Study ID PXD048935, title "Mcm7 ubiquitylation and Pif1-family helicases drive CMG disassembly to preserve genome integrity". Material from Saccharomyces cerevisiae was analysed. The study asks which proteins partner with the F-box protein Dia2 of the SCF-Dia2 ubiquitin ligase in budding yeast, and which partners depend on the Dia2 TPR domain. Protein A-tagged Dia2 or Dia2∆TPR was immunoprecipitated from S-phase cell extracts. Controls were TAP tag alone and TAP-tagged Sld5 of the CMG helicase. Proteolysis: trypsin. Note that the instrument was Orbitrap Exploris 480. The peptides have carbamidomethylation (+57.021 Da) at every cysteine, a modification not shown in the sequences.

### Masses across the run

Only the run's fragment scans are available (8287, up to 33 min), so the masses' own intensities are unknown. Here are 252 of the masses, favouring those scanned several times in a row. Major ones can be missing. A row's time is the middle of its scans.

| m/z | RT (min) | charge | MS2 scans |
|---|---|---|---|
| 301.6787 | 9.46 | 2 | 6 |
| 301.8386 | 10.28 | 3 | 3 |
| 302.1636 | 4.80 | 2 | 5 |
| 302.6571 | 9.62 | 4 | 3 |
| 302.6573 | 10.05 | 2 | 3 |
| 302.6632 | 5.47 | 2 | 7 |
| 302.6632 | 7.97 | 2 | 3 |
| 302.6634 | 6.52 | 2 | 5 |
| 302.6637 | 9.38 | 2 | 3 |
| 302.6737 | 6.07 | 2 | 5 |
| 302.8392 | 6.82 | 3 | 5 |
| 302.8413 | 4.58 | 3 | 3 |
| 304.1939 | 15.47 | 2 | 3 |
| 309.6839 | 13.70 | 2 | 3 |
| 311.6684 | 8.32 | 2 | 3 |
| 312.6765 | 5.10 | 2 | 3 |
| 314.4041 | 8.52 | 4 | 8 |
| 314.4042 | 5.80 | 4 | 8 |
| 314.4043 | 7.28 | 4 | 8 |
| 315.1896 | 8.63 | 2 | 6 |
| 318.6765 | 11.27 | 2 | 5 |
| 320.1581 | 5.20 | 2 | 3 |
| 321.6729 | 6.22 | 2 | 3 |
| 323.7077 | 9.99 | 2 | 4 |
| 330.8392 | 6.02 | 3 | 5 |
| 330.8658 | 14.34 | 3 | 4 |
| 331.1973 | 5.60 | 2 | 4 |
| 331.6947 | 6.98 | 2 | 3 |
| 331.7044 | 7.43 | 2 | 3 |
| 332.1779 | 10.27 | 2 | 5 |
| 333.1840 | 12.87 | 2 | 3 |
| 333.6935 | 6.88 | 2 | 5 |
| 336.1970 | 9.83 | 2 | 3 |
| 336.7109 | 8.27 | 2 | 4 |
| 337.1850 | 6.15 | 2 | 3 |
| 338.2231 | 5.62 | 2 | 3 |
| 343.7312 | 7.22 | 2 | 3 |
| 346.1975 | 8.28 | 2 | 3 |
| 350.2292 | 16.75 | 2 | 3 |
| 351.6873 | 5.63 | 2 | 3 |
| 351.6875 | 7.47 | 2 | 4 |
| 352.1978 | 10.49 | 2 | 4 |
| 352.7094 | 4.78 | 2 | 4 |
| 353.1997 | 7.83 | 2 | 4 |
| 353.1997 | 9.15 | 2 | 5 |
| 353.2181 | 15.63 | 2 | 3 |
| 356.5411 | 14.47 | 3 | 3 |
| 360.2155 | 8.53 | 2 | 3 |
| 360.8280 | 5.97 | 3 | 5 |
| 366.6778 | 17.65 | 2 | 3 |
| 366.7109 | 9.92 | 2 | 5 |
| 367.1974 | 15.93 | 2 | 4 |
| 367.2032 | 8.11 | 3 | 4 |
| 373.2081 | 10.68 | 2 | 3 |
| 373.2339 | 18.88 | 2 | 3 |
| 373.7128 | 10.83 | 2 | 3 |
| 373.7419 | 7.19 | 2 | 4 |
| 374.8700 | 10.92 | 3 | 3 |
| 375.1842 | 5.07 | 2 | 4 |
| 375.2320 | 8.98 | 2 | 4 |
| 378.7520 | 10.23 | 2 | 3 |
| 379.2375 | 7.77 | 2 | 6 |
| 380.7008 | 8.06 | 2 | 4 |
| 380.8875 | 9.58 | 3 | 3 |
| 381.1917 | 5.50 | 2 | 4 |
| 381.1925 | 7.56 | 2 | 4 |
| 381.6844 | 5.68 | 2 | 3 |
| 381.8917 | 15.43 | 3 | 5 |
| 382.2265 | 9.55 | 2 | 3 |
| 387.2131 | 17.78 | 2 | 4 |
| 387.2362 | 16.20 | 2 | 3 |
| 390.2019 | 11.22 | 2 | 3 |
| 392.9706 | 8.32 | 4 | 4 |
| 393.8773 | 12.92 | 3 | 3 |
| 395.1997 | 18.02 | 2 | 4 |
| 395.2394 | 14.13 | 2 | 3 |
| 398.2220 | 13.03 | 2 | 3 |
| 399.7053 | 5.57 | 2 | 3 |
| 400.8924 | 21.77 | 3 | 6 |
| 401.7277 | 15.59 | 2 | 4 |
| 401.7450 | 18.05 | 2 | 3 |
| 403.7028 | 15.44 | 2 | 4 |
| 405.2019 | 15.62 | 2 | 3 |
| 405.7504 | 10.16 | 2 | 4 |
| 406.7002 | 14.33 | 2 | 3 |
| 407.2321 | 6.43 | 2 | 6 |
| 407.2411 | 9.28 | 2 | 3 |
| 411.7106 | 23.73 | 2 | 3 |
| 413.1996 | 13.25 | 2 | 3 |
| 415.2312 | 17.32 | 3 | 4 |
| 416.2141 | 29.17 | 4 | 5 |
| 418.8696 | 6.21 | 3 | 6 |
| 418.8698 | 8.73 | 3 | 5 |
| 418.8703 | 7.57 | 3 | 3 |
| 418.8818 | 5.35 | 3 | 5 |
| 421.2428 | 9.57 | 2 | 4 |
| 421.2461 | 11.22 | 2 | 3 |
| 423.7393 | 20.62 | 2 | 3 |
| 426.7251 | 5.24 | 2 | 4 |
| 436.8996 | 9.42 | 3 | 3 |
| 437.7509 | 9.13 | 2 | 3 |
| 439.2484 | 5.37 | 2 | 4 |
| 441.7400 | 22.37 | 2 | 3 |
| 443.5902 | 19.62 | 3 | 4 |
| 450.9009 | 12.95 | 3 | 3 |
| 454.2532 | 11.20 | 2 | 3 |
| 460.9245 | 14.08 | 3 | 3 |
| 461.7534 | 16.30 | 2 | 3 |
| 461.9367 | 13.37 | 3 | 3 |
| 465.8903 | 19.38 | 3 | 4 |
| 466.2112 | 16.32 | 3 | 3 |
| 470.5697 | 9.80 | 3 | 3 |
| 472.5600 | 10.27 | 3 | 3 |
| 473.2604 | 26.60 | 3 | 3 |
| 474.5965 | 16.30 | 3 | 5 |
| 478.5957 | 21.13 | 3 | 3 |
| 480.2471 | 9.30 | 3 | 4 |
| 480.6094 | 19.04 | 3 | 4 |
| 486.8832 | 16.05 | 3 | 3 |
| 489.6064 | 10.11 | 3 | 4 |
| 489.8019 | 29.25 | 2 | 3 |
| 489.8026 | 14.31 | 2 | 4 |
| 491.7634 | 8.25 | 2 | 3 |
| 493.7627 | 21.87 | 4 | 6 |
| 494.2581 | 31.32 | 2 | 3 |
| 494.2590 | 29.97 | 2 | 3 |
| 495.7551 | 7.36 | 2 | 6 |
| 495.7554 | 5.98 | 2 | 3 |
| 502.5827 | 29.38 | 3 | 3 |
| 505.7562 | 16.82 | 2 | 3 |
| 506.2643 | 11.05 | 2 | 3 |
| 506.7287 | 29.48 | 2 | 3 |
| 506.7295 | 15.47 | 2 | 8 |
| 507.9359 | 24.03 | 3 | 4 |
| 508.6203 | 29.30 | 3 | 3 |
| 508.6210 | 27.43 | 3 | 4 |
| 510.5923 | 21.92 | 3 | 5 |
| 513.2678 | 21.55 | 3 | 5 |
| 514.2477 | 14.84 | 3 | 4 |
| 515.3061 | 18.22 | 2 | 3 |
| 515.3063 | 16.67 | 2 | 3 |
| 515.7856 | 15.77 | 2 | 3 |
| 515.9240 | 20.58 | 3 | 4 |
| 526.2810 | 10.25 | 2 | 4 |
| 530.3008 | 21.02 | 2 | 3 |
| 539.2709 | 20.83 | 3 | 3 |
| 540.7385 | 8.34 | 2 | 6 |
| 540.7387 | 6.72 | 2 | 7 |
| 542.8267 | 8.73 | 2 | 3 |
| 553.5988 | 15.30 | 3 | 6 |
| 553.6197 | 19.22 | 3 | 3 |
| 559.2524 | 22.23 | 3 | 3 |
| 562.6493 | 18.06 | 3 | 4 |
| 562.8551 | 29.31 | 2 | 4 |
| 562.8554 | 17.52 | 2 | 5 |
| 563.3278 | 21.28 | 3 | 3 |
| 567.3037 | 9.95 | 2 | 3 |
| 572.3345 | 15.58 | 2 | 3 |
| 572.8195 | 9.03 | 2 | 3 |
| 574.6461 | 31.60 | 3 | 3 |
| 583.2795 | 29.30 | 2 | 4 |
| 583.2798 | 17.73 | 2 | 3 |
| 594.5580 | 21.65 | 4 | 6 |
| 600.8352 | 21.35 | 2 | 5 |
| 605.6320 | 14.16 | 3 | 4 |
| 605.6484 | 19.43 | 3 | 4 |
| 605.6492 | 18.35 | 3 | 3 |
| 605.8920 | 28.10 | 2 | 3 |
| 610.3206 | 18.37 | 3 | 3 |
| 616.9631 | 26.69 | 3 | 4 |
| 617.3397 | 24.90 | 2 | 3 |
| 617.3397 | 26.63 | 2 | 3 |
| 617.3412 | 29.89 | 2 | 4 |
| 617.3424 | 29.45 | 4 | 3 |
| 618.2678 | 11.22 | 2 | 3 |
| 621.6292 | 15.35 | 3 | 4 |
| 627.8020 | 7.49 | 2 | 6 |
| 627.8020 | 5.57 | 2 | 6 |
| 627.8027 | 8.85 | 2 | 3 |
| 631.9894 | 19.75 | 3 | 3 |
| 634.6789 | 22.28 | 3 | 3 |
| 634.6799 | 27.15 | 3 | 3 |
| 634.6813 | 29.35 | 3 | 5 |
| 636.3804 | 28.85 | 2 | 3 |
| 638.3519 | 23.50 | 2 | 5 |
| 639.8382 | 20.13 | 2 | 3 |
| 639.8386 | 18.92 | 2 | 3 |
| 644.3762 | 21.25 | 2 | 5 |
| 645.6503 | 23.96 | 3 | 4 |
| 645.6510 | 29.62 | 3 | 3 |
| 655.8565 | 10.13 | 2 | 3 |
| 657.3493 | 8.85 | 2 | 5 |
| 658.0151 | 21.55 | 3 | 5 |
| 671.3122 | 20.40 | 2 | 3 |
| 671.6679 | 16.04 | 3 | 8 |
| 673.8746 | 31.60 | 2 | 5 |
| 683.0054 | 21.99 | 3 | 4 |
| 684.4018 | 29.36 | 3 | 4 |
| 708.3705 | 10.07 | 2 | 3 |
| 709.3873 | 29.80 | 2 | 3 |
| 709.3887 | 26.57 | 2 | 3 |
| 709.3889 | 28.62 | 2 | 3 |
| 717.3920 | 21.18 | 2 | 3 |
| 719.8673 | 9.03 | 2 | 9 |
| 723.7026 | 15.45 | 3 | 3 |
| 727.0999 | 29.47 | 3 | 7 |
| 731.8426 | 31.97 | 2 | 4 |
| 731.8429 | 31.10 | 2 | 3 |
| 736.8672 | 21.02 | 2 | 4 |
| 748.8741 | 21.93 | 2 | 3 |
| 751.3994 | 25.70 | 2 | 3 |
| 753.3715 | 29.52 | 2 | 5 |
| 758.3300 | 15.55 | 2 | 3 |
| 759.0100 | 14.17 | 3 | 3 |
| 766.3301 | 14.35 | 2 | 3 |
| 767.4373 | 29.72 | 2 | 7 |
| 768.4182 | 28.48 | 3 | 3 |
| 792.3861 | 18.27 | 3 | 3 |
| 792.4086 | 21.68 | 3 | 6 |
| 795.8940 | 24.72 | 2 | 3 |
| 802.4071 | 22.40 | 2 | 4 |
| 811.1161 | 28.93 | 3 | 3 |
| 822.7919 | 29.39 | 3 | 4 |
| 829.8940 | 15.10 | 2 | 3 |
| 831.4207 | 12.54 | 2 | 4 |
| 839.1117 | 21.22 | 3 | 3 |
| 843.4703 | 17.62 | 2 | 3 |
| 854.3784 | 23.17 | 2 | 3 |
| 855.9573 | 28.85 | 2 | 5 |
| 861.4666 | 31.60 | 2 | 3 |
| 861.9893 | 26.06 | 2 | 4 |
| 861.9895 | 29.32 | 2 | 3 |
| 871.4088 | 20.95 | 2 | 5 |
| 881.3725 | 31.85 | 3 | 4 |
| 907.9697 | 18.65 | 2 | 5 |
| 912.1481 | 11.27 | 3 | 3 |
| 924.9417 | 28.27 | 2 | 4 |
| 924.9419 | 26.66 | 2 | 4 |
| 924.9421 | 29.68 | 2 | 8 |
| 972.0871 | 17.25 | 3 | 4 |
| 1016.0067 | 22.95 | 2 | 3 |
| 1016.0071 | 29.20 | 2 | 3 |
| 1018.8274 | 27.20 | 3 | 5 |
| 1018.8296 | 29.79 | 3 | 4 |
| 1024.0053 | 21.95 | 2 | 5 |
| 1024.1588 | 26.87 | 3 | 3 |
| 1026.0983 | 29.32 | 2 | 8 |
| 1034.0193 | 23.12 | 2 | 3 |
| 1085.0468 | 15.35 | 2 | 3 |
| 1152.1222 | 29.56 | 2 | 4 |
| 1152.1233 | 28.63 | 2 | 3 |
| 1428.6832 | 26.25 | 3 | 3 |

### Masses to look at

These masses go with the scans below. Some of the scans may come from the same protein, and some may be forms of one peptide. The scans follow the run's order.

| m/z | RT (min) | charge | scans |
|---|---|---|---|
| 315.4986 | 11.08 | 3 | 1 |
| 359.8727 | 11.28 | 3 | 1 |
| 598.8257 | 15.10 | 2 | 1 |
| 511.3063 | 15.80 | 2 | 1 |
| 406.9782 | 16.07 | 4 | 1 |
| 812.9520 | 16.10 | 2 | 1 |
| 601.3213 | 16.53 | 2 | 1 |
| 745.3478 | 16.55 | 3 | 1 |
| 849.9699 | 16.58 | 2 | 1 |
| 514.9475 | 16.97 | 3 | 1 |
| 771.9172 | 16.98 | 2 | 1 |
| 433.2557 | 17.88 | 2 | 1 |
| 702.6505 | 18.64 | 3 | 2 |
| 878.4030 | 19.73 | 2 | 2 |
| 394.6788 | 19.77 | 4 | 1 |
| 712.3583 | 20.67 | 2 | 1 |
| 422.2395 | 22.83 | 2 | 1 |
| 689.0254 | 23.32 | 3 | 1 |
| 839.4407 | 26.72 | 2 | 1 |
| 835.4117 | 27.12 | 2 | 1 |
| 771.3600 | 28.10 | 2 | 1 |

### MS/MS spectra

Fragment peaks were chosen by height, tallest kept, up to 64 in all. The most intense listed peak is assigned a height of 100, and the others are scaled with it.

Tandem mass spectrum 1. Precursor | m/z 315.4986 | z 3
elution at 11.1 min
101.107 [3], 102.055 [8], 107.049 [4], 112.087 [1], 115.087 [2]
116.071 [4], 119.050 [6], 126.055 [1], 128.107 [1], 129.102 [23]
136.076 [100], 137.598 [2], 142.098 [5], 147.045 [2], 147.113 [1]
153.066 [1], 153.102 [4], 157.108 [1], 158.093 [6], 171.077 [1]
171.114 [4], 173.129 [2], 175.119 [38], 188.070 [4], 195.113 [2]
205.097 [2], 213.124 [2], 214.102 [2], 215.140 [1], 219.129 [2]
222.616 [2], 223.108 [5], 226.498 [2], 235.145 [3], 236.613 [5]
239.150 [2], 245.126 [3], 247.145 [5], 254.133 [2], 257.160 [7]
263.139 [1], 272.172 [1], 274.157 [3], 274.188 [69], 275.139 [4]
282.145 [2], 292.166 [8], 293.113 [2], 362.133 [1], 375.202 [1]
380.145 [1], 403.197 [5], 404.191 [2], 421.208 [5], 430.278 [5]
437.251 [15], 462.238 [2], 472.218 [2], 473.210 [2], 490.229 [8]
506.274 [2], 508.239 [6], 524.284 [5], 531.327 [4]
Likeliest peptide: KYESYVR [near certain]
Protein: FACT complex subunit SPT16 (SPT16, P32558)
Matched peaks: 101.107: a1; 102.055: imm E; 112.087: imm R-NH3; 136.076: imm Y; 137.598: y2++; 157.108: y1-H2O; 158.093: y1-NH3; 175.119: y1; 219.129: y3++; 235.145: int YV-CO; 254.133: y4-NH3++; 257.160: y2-NH3; 263.139: int YV; 274.157: b2-H2O; 274.188: y2; 275.139: b2-NH3; 292.166: b2; 293.113: int YE; 362.133: int YES-H2O; 380.145: int YES; 403.197: b3-H2O; 421.208: b3; 437.251: y3; 490.229: b4-H2O; 506.274: y4-H2O; 508.239: b4; 524.284: y4

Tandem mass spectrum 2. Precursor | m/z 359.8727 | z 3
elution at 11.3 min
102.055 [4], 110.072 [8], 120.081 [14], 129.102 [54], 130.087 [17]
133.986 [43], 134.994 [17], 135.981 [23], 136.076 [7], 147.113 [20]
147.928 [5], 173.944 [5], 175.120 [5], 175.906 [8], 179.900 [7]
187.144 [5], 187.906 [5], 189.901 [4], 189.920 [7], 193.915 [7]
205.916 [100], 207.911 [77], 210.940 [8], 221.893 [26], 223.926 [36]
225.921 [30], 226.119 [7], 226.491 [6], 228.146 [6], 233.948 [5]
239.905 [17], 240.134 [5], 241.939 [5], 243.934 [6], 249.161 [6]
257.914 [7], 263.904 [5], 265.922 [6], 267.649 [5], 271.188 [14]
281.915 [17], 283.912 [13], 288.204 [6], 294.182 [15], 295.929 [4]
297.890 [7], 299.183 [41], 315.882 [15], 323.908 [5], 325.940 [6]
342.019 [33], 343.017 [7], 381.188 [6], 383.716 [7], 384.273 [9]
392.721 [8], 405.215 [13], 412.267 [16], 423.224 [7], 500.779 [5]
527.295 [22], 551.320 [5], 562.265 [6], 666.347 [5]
Likeliest peptide: RAALDKEFK [near certain]
Protein: FACT complex subunit SPT16 (SPT16, P32558)
Matched peaks: 102.055: imm E; 120.081: imm F; 129.102: y1-H2O; 130.087: y1-NH3; 147.113: y1; 228.146: b2; 267.649: y4-NH3++; 271.188: a3; 294.182: y2; 299.183: b3; 383.716: b7-H2O++; 384.273: a4; 392.721: b7++; 405.215: y3-H2O; 412.267: b4; 423.224: y3; 527.295: b5; 551.320: y4; 666.347: y5

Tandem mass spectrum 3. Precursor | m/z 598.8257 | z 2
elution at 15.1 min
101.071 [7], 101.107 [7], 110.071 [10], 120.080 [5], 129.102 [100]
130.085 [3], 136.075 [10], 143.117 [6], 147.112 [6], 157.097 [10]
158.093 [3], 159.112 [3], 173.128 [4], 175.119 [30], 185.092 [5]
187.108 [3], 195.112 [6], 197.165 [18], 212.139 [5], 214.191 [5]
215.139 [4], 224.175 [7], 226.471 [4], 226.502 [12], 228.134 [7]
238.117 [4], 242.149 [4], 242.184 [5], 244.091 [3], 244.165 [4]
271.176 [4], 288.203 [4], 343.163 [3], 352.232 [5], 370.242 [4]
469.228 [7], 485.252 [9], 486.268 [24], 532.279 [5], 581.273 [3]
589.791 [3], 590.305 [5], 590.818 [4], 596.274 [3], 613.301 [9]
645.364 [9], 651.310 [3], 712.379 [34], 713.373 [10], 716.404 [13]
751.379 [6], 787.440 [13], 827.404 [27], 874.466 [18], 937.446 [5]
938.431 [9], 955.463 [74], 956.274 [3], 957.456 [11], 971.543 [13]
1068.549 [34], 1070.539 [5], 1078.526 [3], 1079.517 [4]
Likeliest peptide: KIQDVQFYR [near certain]
Protein: FACT complex subunit SPT16 (SPT16, P32558)
Matched peaks: 101.071: imm Q; 101.107: a1; 120.080: imm F; 136.075: imm Y; 158.093: y1-NH3; 175.119: y1; 214.191: a2; 224.175: b2-H2O; 228.134: int VQ; 242.149: int IQ; 242.184: b2; 244.091: int QD; 343.163: int QDV; 352.232: b3-H2O; 370.242: b3; 469.228: y7-H2O++; 485.252: y3; 590.305: precursor-NH3++; 712.379: y5; 827.404: y6; 937.446: y7-H2O; 938.431: y7-NH3; 955.463: y7; 1068.549: y8

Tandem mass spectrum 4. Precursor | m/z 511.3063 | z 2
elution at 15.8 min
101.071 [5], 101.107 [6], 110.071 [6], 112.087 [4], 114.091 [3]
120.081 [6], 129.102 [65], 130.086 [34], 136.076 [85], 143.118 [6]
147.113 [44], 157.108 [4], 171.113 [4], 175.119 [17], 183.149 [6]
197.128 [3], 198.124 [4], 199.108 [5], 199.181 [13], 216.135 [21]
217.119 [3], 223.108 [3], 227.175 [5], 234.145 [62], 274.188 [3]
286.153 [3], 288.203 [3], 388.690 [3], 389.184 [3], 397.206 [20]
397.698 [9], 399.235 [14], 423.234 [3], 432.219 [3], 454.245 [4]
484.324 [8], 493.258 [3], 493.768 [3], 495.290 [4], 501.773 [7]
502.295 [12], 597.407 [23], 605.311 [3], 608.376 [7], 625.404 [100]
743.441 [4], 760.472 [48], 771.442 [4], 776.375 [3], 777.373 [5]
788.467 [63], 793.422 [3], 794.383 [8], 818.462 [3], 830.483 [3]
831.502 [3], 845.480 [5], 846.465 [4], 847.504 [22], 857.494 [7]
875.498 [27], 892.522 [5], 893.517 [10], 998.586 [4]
Likeliest peptide: RIELLYSK [very likely]
Protein: FACT complex subunit SPT16 (SPT16, P32558)
Matched peaks: 101.107: imm K; 112.087: imm R-NH3; 129.102: y1-H2O; 130.086: y1-NH3; 136.076: imm Y; 147.113: y1; 199.181: int LL-CO; 216.135: y2-H2O; 217.119: y2-NH3; 227.175: int LL; 234.145: y2; 397.206: y3; 399.235: b3; 495.290: b4-NH3; 502.295: precursor-H2O++; 597.407: a5; 608.376: b5-NH3; 625.404: b5; 760.472: a6; 771.442: b6-NH3; 788.467: b6; 847.504: a7; 857.494: b7-H2O; 875.498: b7

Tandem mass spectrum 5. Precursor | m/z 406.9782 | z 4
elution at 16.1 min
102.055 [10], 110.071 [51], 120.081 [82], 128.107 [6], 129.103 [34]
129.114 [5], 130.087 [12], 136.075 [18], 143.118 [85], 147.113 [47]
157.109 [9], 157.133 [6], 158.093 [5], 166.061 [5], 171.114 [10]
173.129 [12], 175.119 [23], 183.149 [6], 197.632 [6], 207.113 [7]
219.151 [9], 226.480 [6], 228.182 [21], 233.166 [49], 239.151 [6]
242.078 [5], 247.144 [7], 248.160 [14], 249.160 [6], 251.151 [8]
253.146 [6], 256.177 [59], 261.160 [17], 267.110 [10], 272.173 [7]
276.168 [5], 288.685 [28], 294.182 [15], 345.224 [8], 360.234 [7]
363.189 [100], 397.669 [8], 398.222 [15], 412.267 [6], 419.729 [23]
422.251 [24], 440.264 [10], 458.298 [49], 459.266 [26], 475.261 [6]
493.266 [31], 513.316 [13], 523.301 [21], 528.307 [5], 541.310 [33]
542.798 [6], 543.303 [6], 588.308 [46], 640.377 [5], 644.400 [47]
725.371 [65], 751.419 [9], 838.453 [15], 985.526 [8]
Likeliest peptide: RVPSTVFIHENGIR [near certain]
Protein: FACT complex subunit SPT16 (SPT16, P32558)
Matched peaks: 102.055: imm E; 110.071: imm H; 120.081: b2-NH3++; 129.114: a1; 143.118: int GI-CO; 157.109: y1-H2O; 158.093: y1-NH3; 171.114: int GI; 175.119: y1; 219.151: int VF-CO; 228.182: a2; 233.166: int FI-CO; 239.151: b2-NH3; 247.144: int VF; 251.151: int IH; 256.177: b2; 261.160: int FI; 267.110: int HE; 345.224: y3; 363.189: y6++; 412.267: a4; 419.729: y7++; 422.251: b4-H2O; 440.264: b4; 459.266: y4; 493.266: y8++; 513.316: a5; 523.301: b5-H2O; 541.310: b5; 542.798: y9++; 543.303: y9++ 13C; 588.308: y5; 640.377: b6; 725.371: y6; 838.453: y7; 985.526: y8

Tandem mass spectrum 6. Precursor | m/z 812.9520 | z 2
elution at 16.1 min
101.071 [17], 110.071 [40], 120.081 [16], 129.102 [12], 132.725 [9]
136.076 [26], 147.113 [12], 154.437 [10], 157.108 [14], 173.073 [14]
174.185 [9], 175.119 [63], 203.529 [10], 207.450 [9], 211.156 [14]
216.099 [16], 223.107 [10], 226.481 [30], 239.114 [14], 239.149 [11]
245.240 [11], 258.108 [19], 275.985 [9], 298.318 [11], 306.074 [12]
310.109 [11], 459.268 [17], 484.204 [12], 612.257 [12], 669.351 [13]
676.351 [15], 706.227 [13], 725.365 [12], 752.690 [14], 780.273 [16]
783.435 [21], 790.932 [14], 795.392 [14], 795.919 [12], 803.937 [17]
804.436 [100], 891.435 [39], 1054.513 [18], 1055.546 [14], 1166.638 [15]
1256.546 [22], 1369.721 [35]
Same neutral mass as scan 5, at another charge and at about the same time. Recurring here: that scan's y1, y4 and y6.
Likeliest peptide: RVPSTVFIHENGIR [very likely]
Protein: FACT complex subunit SPT16 (SPT16, P32558)
Matched peaks: 110.071: imm H; 120.081: imm F; 157.108: y1-H2O; 175.119: y1; 239.149: b2-NH3; 459.268: y4; 669.351: b12++; 725.365: y6; 803.937: precursor-H2O++; 804.436: precursor-NH3++; 1166.638: b10; 1369.721: y12

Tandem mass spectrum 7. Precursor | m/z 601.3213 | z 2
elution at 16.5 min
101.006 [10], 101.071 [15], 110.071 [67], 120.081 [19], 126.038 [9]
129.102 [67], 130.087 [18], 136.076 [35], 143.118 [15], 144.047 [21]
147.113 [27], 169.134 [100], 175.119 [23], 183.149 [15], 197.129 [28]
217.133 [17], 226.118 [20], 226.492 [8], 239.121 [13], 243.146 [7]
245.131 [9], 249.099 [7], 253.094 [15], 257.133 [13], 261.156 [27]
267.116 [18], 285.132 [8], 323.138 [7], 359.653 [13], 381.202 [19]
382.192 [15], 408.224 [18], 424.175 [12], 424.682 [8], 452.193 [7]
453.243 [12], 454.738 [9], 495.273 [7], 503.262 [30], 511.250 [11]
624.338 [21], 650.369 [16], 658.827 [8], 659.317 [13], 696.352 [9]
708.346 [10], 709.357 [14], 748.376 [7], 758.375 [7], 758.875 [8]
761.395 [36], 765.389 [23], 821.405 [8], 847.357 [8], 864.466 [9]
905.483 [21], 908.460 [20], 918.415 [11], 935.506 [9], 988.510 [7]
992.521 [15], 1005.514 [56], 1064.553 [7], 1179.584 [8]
Likeliest peptide: PVPFHINSYK [near certain]
Protein: FACT complex subunit SPT16 (SPT16, P32558)
Matched peaks: 110.071: imm H; 120.081: imm F; 129.102: y1-H2O; 130.087: y1-NH3; 136.076: imm Y; 147.113: y1; 169.134: a2; 197.129: b2; 217.133: int PF-CO; 245.131: int PF; 381.202: y6++; 454.738: y7++; 495.273: int PFHI; 503.262: y8++; 511.250: y4; 624.338: y5; 696.352: int PFHINS; 761.395: y6; 908.460: y7; 1005.514: y8

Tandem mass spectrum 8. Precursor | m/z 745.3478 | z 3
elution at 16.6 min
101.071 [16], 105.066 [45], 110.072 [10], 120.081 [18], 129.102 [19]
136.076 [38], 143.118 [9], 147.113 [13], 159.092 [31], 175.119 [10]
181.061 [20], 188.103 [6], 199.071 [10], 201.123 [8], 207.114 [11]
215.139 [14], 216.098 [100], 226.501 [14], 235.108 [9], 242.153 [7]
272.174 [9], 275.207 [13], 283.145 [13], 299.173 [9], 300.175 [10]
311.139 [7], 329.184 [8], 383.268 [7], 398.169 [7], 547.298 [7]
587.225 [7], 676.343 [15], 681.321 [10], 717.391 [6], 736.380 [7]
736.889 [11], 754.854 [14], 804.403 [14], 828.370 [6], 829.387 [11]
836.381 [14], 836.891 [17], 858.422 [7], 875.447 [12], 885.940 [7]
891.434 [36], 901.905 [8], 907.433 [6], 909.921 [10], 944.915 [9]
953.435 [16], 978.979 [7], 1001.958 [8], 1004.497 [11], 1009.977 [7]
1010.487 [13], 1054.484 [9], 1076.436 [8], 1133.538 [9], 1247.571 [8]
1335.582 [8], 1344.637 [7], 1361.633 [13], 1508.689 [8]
Likeliest peptide: SQISFYFNNEEEDNNKKK [near certain]
Protein: FACT complex subunit SPT16 (SPT16, P32558)
Matched peaks: 101.071: imm Q; 120.081: imm F; 129.102: y1-H2O; 136.076: imm Y; 147.113: y1; 188.103: a2; 199.071: b2-NH3; 201.123: int IS; 207.114: int SF-CO; 216.098: b2; 235.108: int SF; 275.207: y2; 283.145: int FY-CO; 311.139: int FY; 329.184: b3; 398.169: int SFY; 681.321: y11++; 754.854: y12++; 836.381: y13++; 858.422: y7-NH3; 875.447: y7; 909.921: y14++; 944.915: y15-NH3++; 953.435: y15++; 1004.497: y8; 1009.977: y16++; 1010.487: y16++ 13C; 1133.538: y9; 1247.571: y10; 1361.633: y11; 1508.689: y12

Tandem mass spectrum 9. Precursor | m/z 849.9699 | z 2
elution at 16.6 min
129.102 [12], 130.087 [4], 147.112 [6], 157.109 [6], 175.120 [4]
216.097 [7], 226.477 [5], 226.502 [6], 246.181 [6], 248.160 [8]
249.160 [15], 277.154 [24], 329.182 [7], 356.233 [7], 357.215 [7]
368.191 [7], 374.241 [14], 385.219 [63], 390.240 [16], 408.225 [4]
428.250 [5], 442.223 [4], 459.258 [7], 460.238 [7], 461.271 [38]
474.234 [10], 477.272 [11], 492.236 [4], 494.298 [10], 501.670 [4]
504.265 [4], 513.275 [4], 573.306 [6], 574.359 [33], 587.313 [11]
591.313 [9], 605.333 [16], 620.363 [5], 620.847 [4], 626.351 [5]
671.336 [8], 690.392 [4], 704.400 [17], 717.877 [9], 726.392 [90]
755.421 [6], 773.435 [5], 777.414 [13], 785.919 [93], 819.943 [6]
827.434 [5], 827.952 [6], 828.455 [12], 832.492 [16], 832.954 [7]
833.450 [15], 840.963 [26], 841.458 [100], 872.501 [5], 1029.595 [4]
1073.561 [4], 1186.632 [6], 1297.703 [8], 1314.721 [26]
Likeliest peptide: RLDQIFVRPNPDTK [near certain]
Protein: FACT complex subunit SPT16 (SPT16, P32558)
Matched peaks: 129.102: y1-H2O; 130.087: y1-NH3; 147.112: y1; 248.160: y2; 368.191: b3-NH3; 385.219: b3; 442.223: y4-H2O; 460.238: y4; 513.275: b4; 620.363: b10++; 626.351: b5; 671.336: y6; 717.877: b12-NH3++; 726.392: b12++; 755.421: b6-H2O; 773.435: b6; 827.434: y7; 840.963: precursor-H2O++; 841.458: precursor-NH3++; 872.501: b7; 1073.561: y9; 1297.703: y11-NH3; 1314.721: y11

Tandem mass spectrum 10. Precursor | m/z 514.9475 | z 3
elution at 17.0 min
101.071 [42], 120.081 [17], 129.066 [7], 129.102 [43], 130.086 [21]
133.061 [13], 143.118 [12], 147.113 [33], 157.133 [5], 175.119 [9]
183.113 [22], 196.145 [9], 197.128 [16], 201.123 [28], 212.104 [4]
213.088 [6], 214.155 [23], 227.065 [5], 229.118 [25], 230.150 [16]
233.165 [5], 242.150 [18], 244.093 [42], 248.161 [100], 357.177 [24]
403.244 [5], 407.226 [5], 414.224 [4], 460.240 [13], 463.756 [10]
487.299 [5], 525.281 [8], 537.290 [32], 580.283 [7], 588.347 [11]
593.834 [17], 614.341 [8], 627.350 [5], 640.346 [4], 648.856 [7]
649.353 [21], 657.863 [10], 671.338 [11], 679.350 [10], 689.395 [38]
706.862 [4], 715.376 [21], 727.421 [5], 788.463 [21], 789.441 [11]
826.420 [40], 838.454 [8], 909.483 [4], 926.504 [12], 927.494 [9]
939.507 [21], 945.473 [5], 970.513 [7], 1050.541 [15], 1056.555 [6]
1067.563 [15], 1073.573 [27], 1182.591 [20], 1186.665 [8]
Against scan 9, the neutral mass is about 156.10 Da lighter. Shared peaks include scan 9's y1, y2, y4, y6 and y9. Shifted by that mass: that scan's b3 to 229.118 (b2 here), b4 to 357.177 (b3 here).
Likeliest peptide: LDQIFVRPNPDTK [near certain]
Protein: FACT complex subunit SPT16 (SPT16, P32558)
Matched peaks: 101.071: imm Q; 120.081: imm F; 129.102: y1-H2O; 130.086: y1-NH3; 147.113: y1; 201.123: a2; 212.104: int PN; 213.088: int PD; 229.118: b2; 230.150: y2-H2O; 244.093: int DQ; 248.161: y2; 357.177: b3; 403.244: int FVR; 414.224: y7++; 460.240: y4; 463.756: y8++; 537.290: y9++; 593.834: y10++; 648.856: y11-H2O++; 649.353: y11-NH3++; 657.863: y11++; 671.338: y6; 706.862: y12-NH3++; 715.376: y12++; 909.483: y8-NH3; 926.504: y8; 1056.555: y9-NH3; 1073.573: y9; 1186.665: y10
Apparently also in the isolation window: AGIVTTLQAR (2+), giving 129.066: b2; 175.119: y1; 242.150: b3; 487.299: y4; 588.347: y5; 689.395: y6; 788.463: y7

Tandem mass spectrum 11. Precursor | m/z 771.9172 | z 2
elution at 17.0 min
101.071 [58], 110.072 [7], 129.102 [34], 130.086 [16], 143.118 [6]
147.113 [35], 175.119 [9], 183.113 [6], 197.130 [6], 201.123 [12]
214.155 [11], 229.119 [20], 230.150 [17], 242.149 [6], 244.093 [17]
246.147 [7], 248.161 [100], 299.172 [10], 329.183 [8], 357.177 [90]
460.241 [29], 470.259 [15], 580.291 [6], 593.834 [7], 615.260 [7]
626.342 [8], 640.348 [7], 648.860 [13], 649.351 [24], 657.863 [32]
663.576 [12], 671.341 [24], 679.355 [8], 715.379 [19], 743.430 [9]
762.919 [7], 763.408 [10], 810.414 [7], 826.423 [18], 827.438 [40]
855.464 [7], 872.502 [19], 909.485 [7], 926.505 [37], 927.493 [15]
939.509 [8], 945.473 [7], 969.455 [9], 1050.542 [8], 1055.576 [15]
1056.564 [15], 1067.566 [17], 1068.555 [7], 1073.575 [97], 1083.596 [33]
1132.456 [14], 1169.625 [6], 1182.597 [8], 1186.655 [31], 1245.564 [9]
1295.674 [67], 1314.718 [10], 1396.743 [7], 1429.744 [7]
Same neutral mass as scan 10, in a different charge state and at about the same time. The peaks in common include that scan's y4, y6, y8, y9, y10, y10++, y11++ and y12++.
Likeliest peptide: LDQIFVRPNPDTK [near certain]
Protein: FACT complex subunit SPT16 (SPT16, P32558)
Matched peaks: 101.071: imm Q; 129.102: y1-H2O; 130.086: y1-NH3; 147.113: y1; 201.123: a2; 214.155: int QI-CO; 229.119: b2; 230.150: y2-H2O; 242.149: int QI; 244.093: int DQ; 248.161: y2; 329.183: a3; 357.177: b3; 460.241: y4; 470.259: b4; 593.834: y10++; 648.860: y11-H2O++; 649.351: y11-NH3++; 657.863: y11++; 671.341: y6; 715.379: y12++; 762.919: precursor-H2O++; 763.408: precursor-NH3++; 810.414: y7-NH3; 827.438: y7; 872.502: b7; 909.485: y8-NH3; 926.505: y8; 1073.575: y9; 1083.596: b9; 1169.625: y10-NH3; 1186.655: y10; 1295.674: b11; 1314.718: y11; 1429.744: y12

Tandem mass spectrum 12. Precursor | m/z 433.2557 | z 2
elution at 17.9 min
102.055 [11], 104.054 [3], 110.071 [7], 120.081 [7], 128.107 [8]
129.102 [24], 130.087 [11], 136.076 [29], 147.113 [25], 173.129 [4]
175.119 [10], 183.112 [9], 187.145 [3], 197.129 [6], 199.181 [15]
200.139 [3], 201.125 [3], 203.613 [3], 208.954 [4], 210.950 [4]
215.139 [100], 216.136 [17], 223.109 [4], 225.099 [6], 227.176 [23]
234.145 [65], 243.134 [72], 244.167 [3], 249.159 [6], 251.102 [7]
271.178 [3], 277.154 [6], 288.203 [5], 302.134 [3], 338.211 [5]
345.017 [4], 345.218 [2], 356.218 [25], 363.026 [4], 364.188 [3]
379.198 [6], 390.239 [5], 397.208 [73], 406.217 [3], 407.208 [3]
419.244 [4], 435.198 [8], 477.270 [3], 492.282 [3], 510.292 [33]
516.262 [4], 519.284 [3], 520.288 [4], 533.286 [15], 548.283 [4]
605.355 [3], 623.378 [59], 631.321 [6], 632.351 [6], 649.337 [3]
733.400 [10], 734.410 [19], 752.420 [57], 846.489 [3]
Against scan 4, this peptide measures about 156.10 Da lighter. The peaks in common include scan 4's y1, y2 and y3. Moved by the same mass: that scan's b3 to 243.134 (b2 here).
Likeliest peptide: IELLYSK [near certain]
Protein: FACT complex subunit SPT16 (SPT16, P32558)
Matched peaks: 102.055: imm E; 129.102: y1-H2O; 130.087: y1-NH3; 136.076: imm Y; 147.113: y1; 199.181: int LL-CO; 215.139: a2; 216.136: y2-H2O; 223.109: int YS-CO; 227.176: int LL; 234.145: y2; 243.134: b2; 249.159: int LY-CO; 251.102: int YS; 277.154: int LY; 338.211: b3-H2O; 356.218: b3; 364.188: int LYS; 379.198: y3-H2O; 390.239: int LLY; 397.208: y3; 477.270: int LLYS; 492.282: y4-H2O; 510.292: y4; 519.284: int ELLY; 623.378: y5; 734.410: y6-H2O; 752.420: y6

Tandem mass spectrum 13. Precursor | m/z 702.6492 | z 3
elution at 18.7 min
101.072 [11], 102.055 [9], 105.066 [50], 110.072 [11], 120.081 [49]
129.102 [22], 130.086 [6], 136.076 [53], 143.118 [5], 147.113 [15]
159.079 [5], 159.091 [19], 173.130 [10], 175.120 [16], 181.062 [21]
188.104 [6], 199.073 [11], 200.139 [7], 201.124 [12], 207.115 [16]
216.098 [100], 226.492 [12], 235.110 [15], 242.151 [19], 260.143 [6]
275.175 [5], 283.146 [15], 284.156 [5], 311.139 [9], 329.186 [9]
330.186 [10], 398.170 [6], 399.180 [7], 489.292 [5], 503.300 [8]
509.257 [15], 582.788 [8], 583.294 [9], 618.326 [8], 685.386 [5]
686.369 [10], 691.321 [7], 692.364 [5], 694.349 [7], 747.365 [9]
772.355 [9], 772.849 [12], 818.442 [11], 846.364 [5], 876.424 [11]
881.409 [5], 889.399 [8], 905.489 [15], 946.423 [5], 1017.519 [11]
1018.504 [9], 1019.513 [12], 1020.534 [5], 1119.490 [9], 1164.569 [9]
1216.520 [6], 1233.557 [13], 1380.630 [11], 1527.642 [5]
Compared with scan 8, the neutral mass is about 128.10 Da lighter. The peaks in common include that scan's b2, b3 and y1. Shifted by that mass, divided by the ion's charge: scan 8's y7 to 747.365 (y6 here), y10 to 1119.490 (y9 here), y11 to 1233.557 (y10 here), y15++ to 889.399 (y14++ here).
Likeliest peptide: SQISFYFNNEEEDNNKK [near certain]
Protein: FACT complex subunit SPT16 (SPT16, P32558)
Matched peaks: 101.072: imm Q; 102.055: imm E; 120.081: imm F; 129.102: y1-H2O; 130.086: y1-NH3; 136.076: imm Y; 147.113: y1; 188.104: a2; 199.073: b2-NH3; 216.098: b2; 329.186: b3; 399.180: b4-NH3; 503.300: y4; 618.326: y5; 747.365: y6; 772.355: y12++; 876.424: y7; 889.399: y14++; 1119.490: y9; 1216.520: y10-NH3; 1233.557: y10; 1380.630: y11

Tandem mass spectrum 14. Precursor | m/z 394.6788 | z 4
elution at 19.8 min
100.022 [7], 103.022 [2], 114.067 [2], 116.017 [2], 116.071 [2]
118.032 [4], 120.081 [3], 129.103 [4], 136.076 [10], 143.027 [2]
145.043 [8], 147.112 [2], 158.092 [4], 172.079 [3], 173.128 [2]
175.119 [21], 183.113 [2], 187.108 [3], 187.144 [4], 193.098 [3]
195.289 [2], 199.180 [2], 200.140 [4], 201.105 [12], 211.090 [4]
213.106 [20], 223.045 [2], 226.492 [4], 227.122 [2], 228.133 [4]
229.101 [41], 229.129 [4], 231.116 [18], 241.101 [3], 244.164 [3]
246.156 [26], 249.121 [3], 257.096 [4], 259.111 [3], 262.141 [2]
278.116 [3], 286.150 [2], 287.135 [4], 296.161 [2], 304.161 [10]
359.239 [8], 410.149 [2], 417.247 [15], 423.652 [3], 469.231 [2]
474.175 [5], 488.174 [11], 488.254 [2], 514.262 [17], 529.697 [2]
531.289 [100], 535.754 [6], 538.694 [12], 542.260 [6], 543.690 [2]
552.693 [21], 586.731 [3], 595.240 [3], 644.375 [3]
Likeliest peptide: no peptide assigned

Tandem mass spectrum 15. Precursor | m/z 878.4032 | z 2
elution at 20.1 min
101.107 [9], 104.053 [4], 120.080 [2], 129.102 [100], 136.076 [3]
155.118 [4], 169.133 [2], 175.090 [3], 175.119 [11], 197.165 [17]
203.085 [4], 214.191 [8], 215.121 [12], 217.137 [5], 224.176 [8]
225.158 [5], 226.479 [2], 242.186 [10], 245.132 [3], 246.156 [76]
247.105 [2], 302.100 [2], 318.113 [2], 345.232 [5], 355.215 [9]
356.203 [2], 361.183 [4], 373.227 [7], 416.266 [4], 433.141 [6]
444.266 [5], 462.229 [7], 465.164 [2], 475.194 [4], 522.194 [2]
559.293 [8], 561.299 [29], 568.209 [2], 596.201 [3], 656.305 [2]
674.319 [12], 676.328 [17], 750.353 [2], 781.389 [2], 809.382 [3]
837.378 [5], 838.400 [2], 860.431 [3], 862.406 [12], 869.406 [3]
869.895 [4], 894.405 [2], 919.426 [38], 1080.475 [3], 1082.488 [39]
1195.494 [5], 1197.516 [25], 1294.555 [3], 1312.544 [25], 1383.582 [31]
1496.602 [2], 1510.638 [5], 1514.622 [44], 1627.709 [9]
Likeliest peptide: no reliable match

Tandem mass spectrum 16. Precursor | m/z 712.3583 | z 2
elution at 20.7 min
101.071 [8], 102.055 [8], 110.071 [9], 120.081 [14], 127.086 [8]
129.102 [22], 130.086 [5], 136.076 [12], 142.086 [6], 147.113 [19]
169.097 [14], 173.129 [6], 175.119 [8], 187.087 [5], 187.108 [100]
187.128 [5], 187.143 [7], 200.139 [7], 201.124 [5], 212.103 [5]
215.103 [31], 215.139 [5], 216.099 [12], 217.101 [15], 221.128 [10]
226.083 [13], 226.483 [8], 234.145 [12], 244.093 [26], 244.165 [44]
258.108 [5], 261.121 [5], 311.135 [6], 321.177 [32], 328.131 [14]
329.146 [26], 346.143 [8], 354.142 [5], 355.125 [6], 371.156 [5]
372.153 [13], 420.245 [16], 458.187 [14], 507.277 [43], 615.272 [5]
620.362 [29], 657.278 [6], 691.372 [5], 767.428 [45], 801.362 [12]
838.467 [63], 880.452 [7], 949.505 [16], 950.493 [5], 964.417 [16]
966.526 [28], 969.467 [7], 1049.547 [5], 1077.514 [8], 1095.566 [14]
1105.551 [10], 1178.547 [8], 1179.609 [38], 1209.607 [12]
Likeliest peptide: DVNEQAFLSVSSK [near certain]
Protein: FACT complex subunit SPT16 (SPT16, P32558)
Matched peaks: 101.071: imm Q; 102.055: imm E; 120.081: imm F; 129.102: y1-H2O; 130.086: y1-NH3; 147.113: y1; 173.129: int LS-CO; 187.108: a2; 201.124: int LS; 215.103: b2; 216.099: int NE-CO; 226.083: int NE-H2O; 234.145: y2; 244.093: int NE; 258.108: int EQ; 311.135: b3-H2O; 321.177: y3; 329.146: b3; 354.142: int NEQ-H2O; 372.153: int NEQ; 420.245: y4; 458.187: b4; 507.277: y5; 620.362: y6; 657.278: b6; 767.428: y7; 838.467: y8; 949.505: y9-NH3; 966.526: y9; 1095.566: y10; 1209.607: y11

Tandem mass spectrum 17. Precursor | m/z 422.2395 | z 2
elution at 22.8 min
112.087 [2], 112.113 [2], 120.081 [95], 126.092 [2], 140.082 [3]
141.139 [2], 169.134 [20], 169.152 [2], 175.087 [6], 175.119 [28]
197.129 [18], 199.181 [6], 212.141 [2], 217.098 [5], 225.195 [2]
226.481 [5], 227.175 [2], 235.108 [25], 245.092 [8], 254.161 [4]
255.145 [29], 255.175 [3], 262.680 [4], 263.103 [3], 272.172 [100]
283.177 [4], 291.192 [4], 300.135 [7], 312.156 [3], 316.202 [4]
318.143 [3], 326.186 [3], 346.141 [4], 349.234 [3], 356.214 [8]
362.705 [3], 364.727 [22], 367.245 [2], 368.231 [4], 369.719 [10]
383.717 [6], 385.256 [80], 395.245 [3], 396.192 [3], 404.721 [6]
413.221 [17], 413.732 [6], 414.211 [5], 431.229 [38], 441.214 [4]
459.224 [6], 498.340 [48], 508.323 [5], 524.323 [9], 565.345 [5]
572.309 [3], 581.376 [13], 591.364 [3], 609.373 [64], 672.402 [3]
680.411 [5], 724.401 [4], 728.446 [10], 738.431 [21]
Likeliest peptide: DMVLLPR [long shot] or DMVLPLR [long shot]
The order of two neighbouring residues is in doubt.
Matched peaks under the best match: 112.087: imm R-NH3; 175.119: y1; 199.181: int LL-CO; 227.175: int LL; 254.161: y2-H2O; 255.145: y2-NH3; 272.172: y2; 318.143: a3; 346.141: b3; 356.214: y6-NH3++; 364.727: y6++; 367.245: y3-H2O; 368.231: y3-NH3; 385.256: y3; 413.732: precursor-NH3++; 431.229: a4; 441.214: b4-H2O; 459.224: b4; 498.340: y4; 572.309: b5; 728.446: y6

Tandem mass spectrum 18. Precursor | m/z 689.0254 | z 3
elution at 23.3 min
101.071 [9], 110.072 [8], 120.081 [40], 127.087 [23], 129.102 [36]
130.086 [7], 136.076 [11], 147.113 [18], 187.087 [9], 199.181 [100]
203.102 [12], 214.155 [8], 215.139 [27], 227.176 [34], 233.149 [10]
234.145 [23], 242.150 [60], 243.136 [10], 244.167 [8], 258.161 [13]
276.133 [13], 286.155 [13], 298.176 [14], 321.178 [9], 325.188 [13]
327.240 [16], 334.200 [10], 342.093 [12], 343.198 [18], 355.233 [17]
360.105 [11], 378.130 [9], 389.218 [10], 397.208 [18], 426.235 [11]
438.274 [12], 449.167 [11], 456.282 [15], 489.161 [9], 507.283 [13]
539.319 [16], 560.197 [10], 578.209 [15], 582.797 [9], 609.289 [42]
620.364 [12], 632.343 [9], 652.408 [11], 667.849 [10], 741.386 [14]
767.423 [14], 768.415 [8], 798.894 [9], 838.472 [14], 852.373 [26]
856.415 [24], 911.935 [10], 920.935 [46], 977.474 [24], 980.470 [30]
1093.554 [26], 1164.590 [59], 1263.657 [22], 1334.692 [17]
Compared with scan 16, the neutral mass is about 641.35 Da heavier. Recurring here: that scan's y1, y2, y3, y5, y6, y7 and y8.
Likeliest peptide: VWEVKDVNEQAFLSVSSK [very likely]
Protein: FACT complex subunit SPT16 (SPT16, P32558)
Matched peaks: 101.071: imm Q; 120.081: imm F; 129.102: y1-H2O; 130.086: y1-NH3; 147.113: y1; 234.145: y2; 258.161: a2; 286.155: b2; 321.178: y3; 507.283: y5; 620.364: y6; 767.423: y7; 838.472: y8
Apparently also in the isolation window: ILEDDFAVALKNEPDYSK (3+), giving 227.176: b2; 397.208: y3; 609.289: y5; 852.373: y7; 980.470: y8; 1093.554: y9; 1164.590: y10; 1263.657: y11; 1334.692: y12

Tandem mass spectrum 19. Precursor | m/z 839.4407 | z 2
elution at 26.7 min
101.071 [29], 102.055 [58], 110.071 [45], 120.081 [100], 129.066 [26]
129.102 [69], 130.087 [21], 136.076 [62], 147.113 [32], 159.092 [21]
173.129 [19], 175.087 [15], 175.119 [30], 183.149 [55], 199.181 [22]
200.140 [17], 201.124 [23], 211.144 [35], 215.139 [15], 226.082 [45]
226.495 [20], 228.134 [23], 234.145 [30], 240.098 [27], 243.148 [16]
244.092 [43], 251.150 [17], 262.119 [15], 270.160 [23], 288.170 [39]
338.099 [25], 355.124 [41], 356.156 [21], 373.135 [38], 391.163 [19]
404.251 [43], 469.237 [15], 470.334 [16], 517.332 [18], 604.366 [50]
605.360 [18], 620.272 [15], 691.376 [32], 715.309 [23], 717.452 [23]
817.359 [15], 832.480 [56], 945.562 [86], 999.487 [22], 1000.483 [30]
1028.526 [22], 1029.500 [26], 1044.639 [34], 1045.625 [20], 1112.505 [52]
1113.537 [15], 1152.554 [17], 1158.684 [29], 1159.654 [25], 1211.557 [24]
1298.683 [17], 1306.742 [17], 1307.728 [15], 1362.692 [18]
Likeliest peptide: ENEFNVIDISLGLSK [near certain]
Protein: FACT complex subunit SPT16 (SPT16, P32558)
Matched peaks: 102.055: a1; 120.081: imm F; 129.102: y1-H2O; 130.087: y1-NH3; 147.113: y1; 226.082: b2-H2O; 234.145: y2; 244.092: b2; 355.124: b3-H2O; 373.135: b3; 391.163: int NEF; 404.251: y4; 517.332: y5; 604.366: y6; 715.309: b6-H2O; 717.452: y7; 832.480: y8; 945.562: y9; 1044.639: y10; 1158.684: y11

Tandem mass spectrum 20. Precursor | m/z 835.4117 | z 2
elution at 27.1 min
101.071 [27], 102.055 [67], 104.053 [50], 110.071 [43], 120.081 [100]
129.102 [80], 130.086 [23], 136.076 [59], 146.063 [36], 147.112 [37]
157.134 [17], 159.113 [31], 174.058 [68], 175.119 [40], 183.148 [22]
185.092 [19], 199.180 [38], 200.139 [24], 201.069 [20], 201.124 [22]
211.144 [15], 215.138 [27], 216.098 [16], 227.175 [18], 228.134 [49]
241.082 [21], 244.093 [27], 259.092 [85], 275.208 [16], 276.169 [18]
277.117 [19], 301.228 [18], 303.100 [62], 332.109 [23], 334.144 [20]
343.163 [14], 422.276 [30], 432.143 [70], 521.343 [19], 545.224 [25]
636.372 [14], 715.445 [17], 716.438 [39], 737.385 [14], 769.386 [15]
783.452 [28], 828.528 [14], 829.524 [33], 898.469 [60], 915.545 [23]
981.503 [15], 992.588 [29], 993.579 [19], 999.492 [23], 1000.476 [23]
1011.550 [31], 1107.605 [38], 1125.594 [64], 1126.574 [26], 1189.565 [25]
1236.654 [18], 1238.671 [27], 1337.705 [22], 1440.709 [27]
Likeliest peptide: [Acetyl]-MEELNIDFDVFKK [near certain]
Protein: FACT complex subunit SPT16 (SPT16, P32558)
Matched peaks: 102.055: imm E; 104.053: imm M; 120.081: imm F; 129.102: y1-H2O; 130.086: y1-NH3; 146.063: a1; 147.112: y1; 174.058: b1; 275.208: y2; 303.100: b2; 343.163: int NID; 422.276: y3; 432.143: b3; 521.343: y4; 545.224: b4; 636.372: y5; 898.469: y7; 1011.550: y8; 1125.594: y9; 1238.671: y10

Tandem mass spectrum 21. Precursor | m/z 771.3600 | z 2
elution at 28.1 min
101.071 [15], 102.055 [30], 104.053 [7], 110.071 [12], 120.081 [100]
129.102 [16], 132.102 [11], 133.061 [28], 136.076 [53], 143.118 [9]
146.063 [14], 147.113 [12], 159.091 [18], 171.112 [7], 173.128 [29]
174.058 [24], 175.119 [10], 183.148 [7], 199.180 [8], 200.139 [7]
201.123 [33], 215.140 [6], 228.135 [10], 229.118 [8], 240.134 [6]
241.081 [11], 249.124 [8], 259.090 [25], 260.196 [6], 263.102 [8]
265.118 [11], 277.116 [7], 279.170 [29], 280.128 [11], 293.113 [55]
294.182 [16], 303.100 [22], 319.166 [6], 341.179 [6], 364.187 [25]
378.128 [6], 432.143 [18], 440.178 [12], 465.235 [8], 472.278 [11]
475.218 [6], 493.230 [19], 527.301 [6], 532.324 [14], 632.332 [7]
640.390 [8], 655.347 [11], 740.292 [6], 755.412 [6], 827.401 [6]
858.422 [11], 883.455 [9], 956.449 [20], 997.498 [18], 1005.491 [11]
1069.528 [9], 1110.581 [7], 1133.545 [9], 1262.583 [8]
Compared with scan 20, the neutral mass is about 128.10 Da lighter. Recurring here: scan 20's b1, b2, b3 and y1. Shifted by that mass: that scan's y8 to 883.455 (y7 here), y9 to 997.498 (y8 here), y10 to 1110.581 (y9 here).
Likeliest peptide: [Acetyl]-MEELNIDFDVFK [near certain]
Protein: FACT complex subunit SPT16 (SPT16, P32558)
Matched peaks: 102.055: imm E; 104.053: imm M; 120.081: imm F; 129.102: y1-H2O; 146.063: a1; 147.113: y1; 174.058: b1; 294.182: y2; 303.100: b2; 378.128: int DFD; 432.143: b3; 655.347: y5; 883.455: y7; 997.498: y8; 1110.581: y9

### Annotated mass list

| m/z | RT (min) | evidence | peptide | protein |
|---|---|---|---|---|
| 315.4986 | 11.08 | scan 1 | KYESYVR | SPT16 |
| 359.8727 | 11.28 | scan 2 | RAALDKEFK | SPT16 |
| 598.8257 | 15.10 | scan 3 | KIQDVQFYR | SPT16 |
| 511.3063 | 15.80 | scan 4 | RIELLYSK | SPT16 |
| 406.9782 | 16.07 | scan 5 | RVPSTVFIHENGIR | SPT16 |
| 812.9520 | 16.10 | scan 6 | RVPSTVFIHENGIR | SPT16 |
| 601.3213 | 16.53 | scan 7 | PVPFHINSYK | SPT16 |
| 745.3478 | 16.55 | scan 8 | SQISFYFNNEEEDNNKKK | SPT16 |
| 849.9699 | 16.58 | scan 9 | RLDQIFVRPNPDTK | SPT16 |
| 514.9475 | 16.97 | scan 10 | LDQIFVRPNPDTK | SPT16 |
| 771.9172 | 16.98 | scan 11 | LDQIFVRPNPDTK | SPT16 |
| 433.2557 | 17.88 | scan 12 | IELLYSK | SPT16 |
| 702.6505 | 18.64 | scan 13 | SQISFYFNNEEEDNNKK | SPT16 |
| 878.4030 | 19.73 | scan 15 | not assigned | - |
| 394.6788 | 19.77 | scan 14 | not assigned | - |
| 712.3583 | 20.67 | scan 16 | DVNEQAFLSVSSK | SPT16 |
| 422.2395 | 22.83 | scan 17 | DMVLLPR (only a guess) | - |
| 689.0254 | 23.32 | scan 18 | VWEVKDVNEQAFLSVSSK | SPT16 |
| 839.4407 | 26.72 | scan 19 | ENEFNVIDISLGLSK | SPT16 |
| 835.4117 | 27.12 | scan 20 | [Acetyl]-MEELNIDFDVFKK | SPT16 |
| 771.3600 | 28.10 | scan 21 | [Acetyl]-MEELNIDFDVFK | SPT16 |

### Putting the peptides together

- Scans 1, 2, 3, 4, 5, 6, 7, 8, 9, 10, 11, 12, 13, 16, 18, 19, 20 and 21: 16 peptides of FACT complex subunit SPT16 (SPT16, P32558). These scans cover residues 1-21, 157-189, 441-458, 534-540, 570-579, 679-706, 754-762 and 801-809 of its 1035 residues.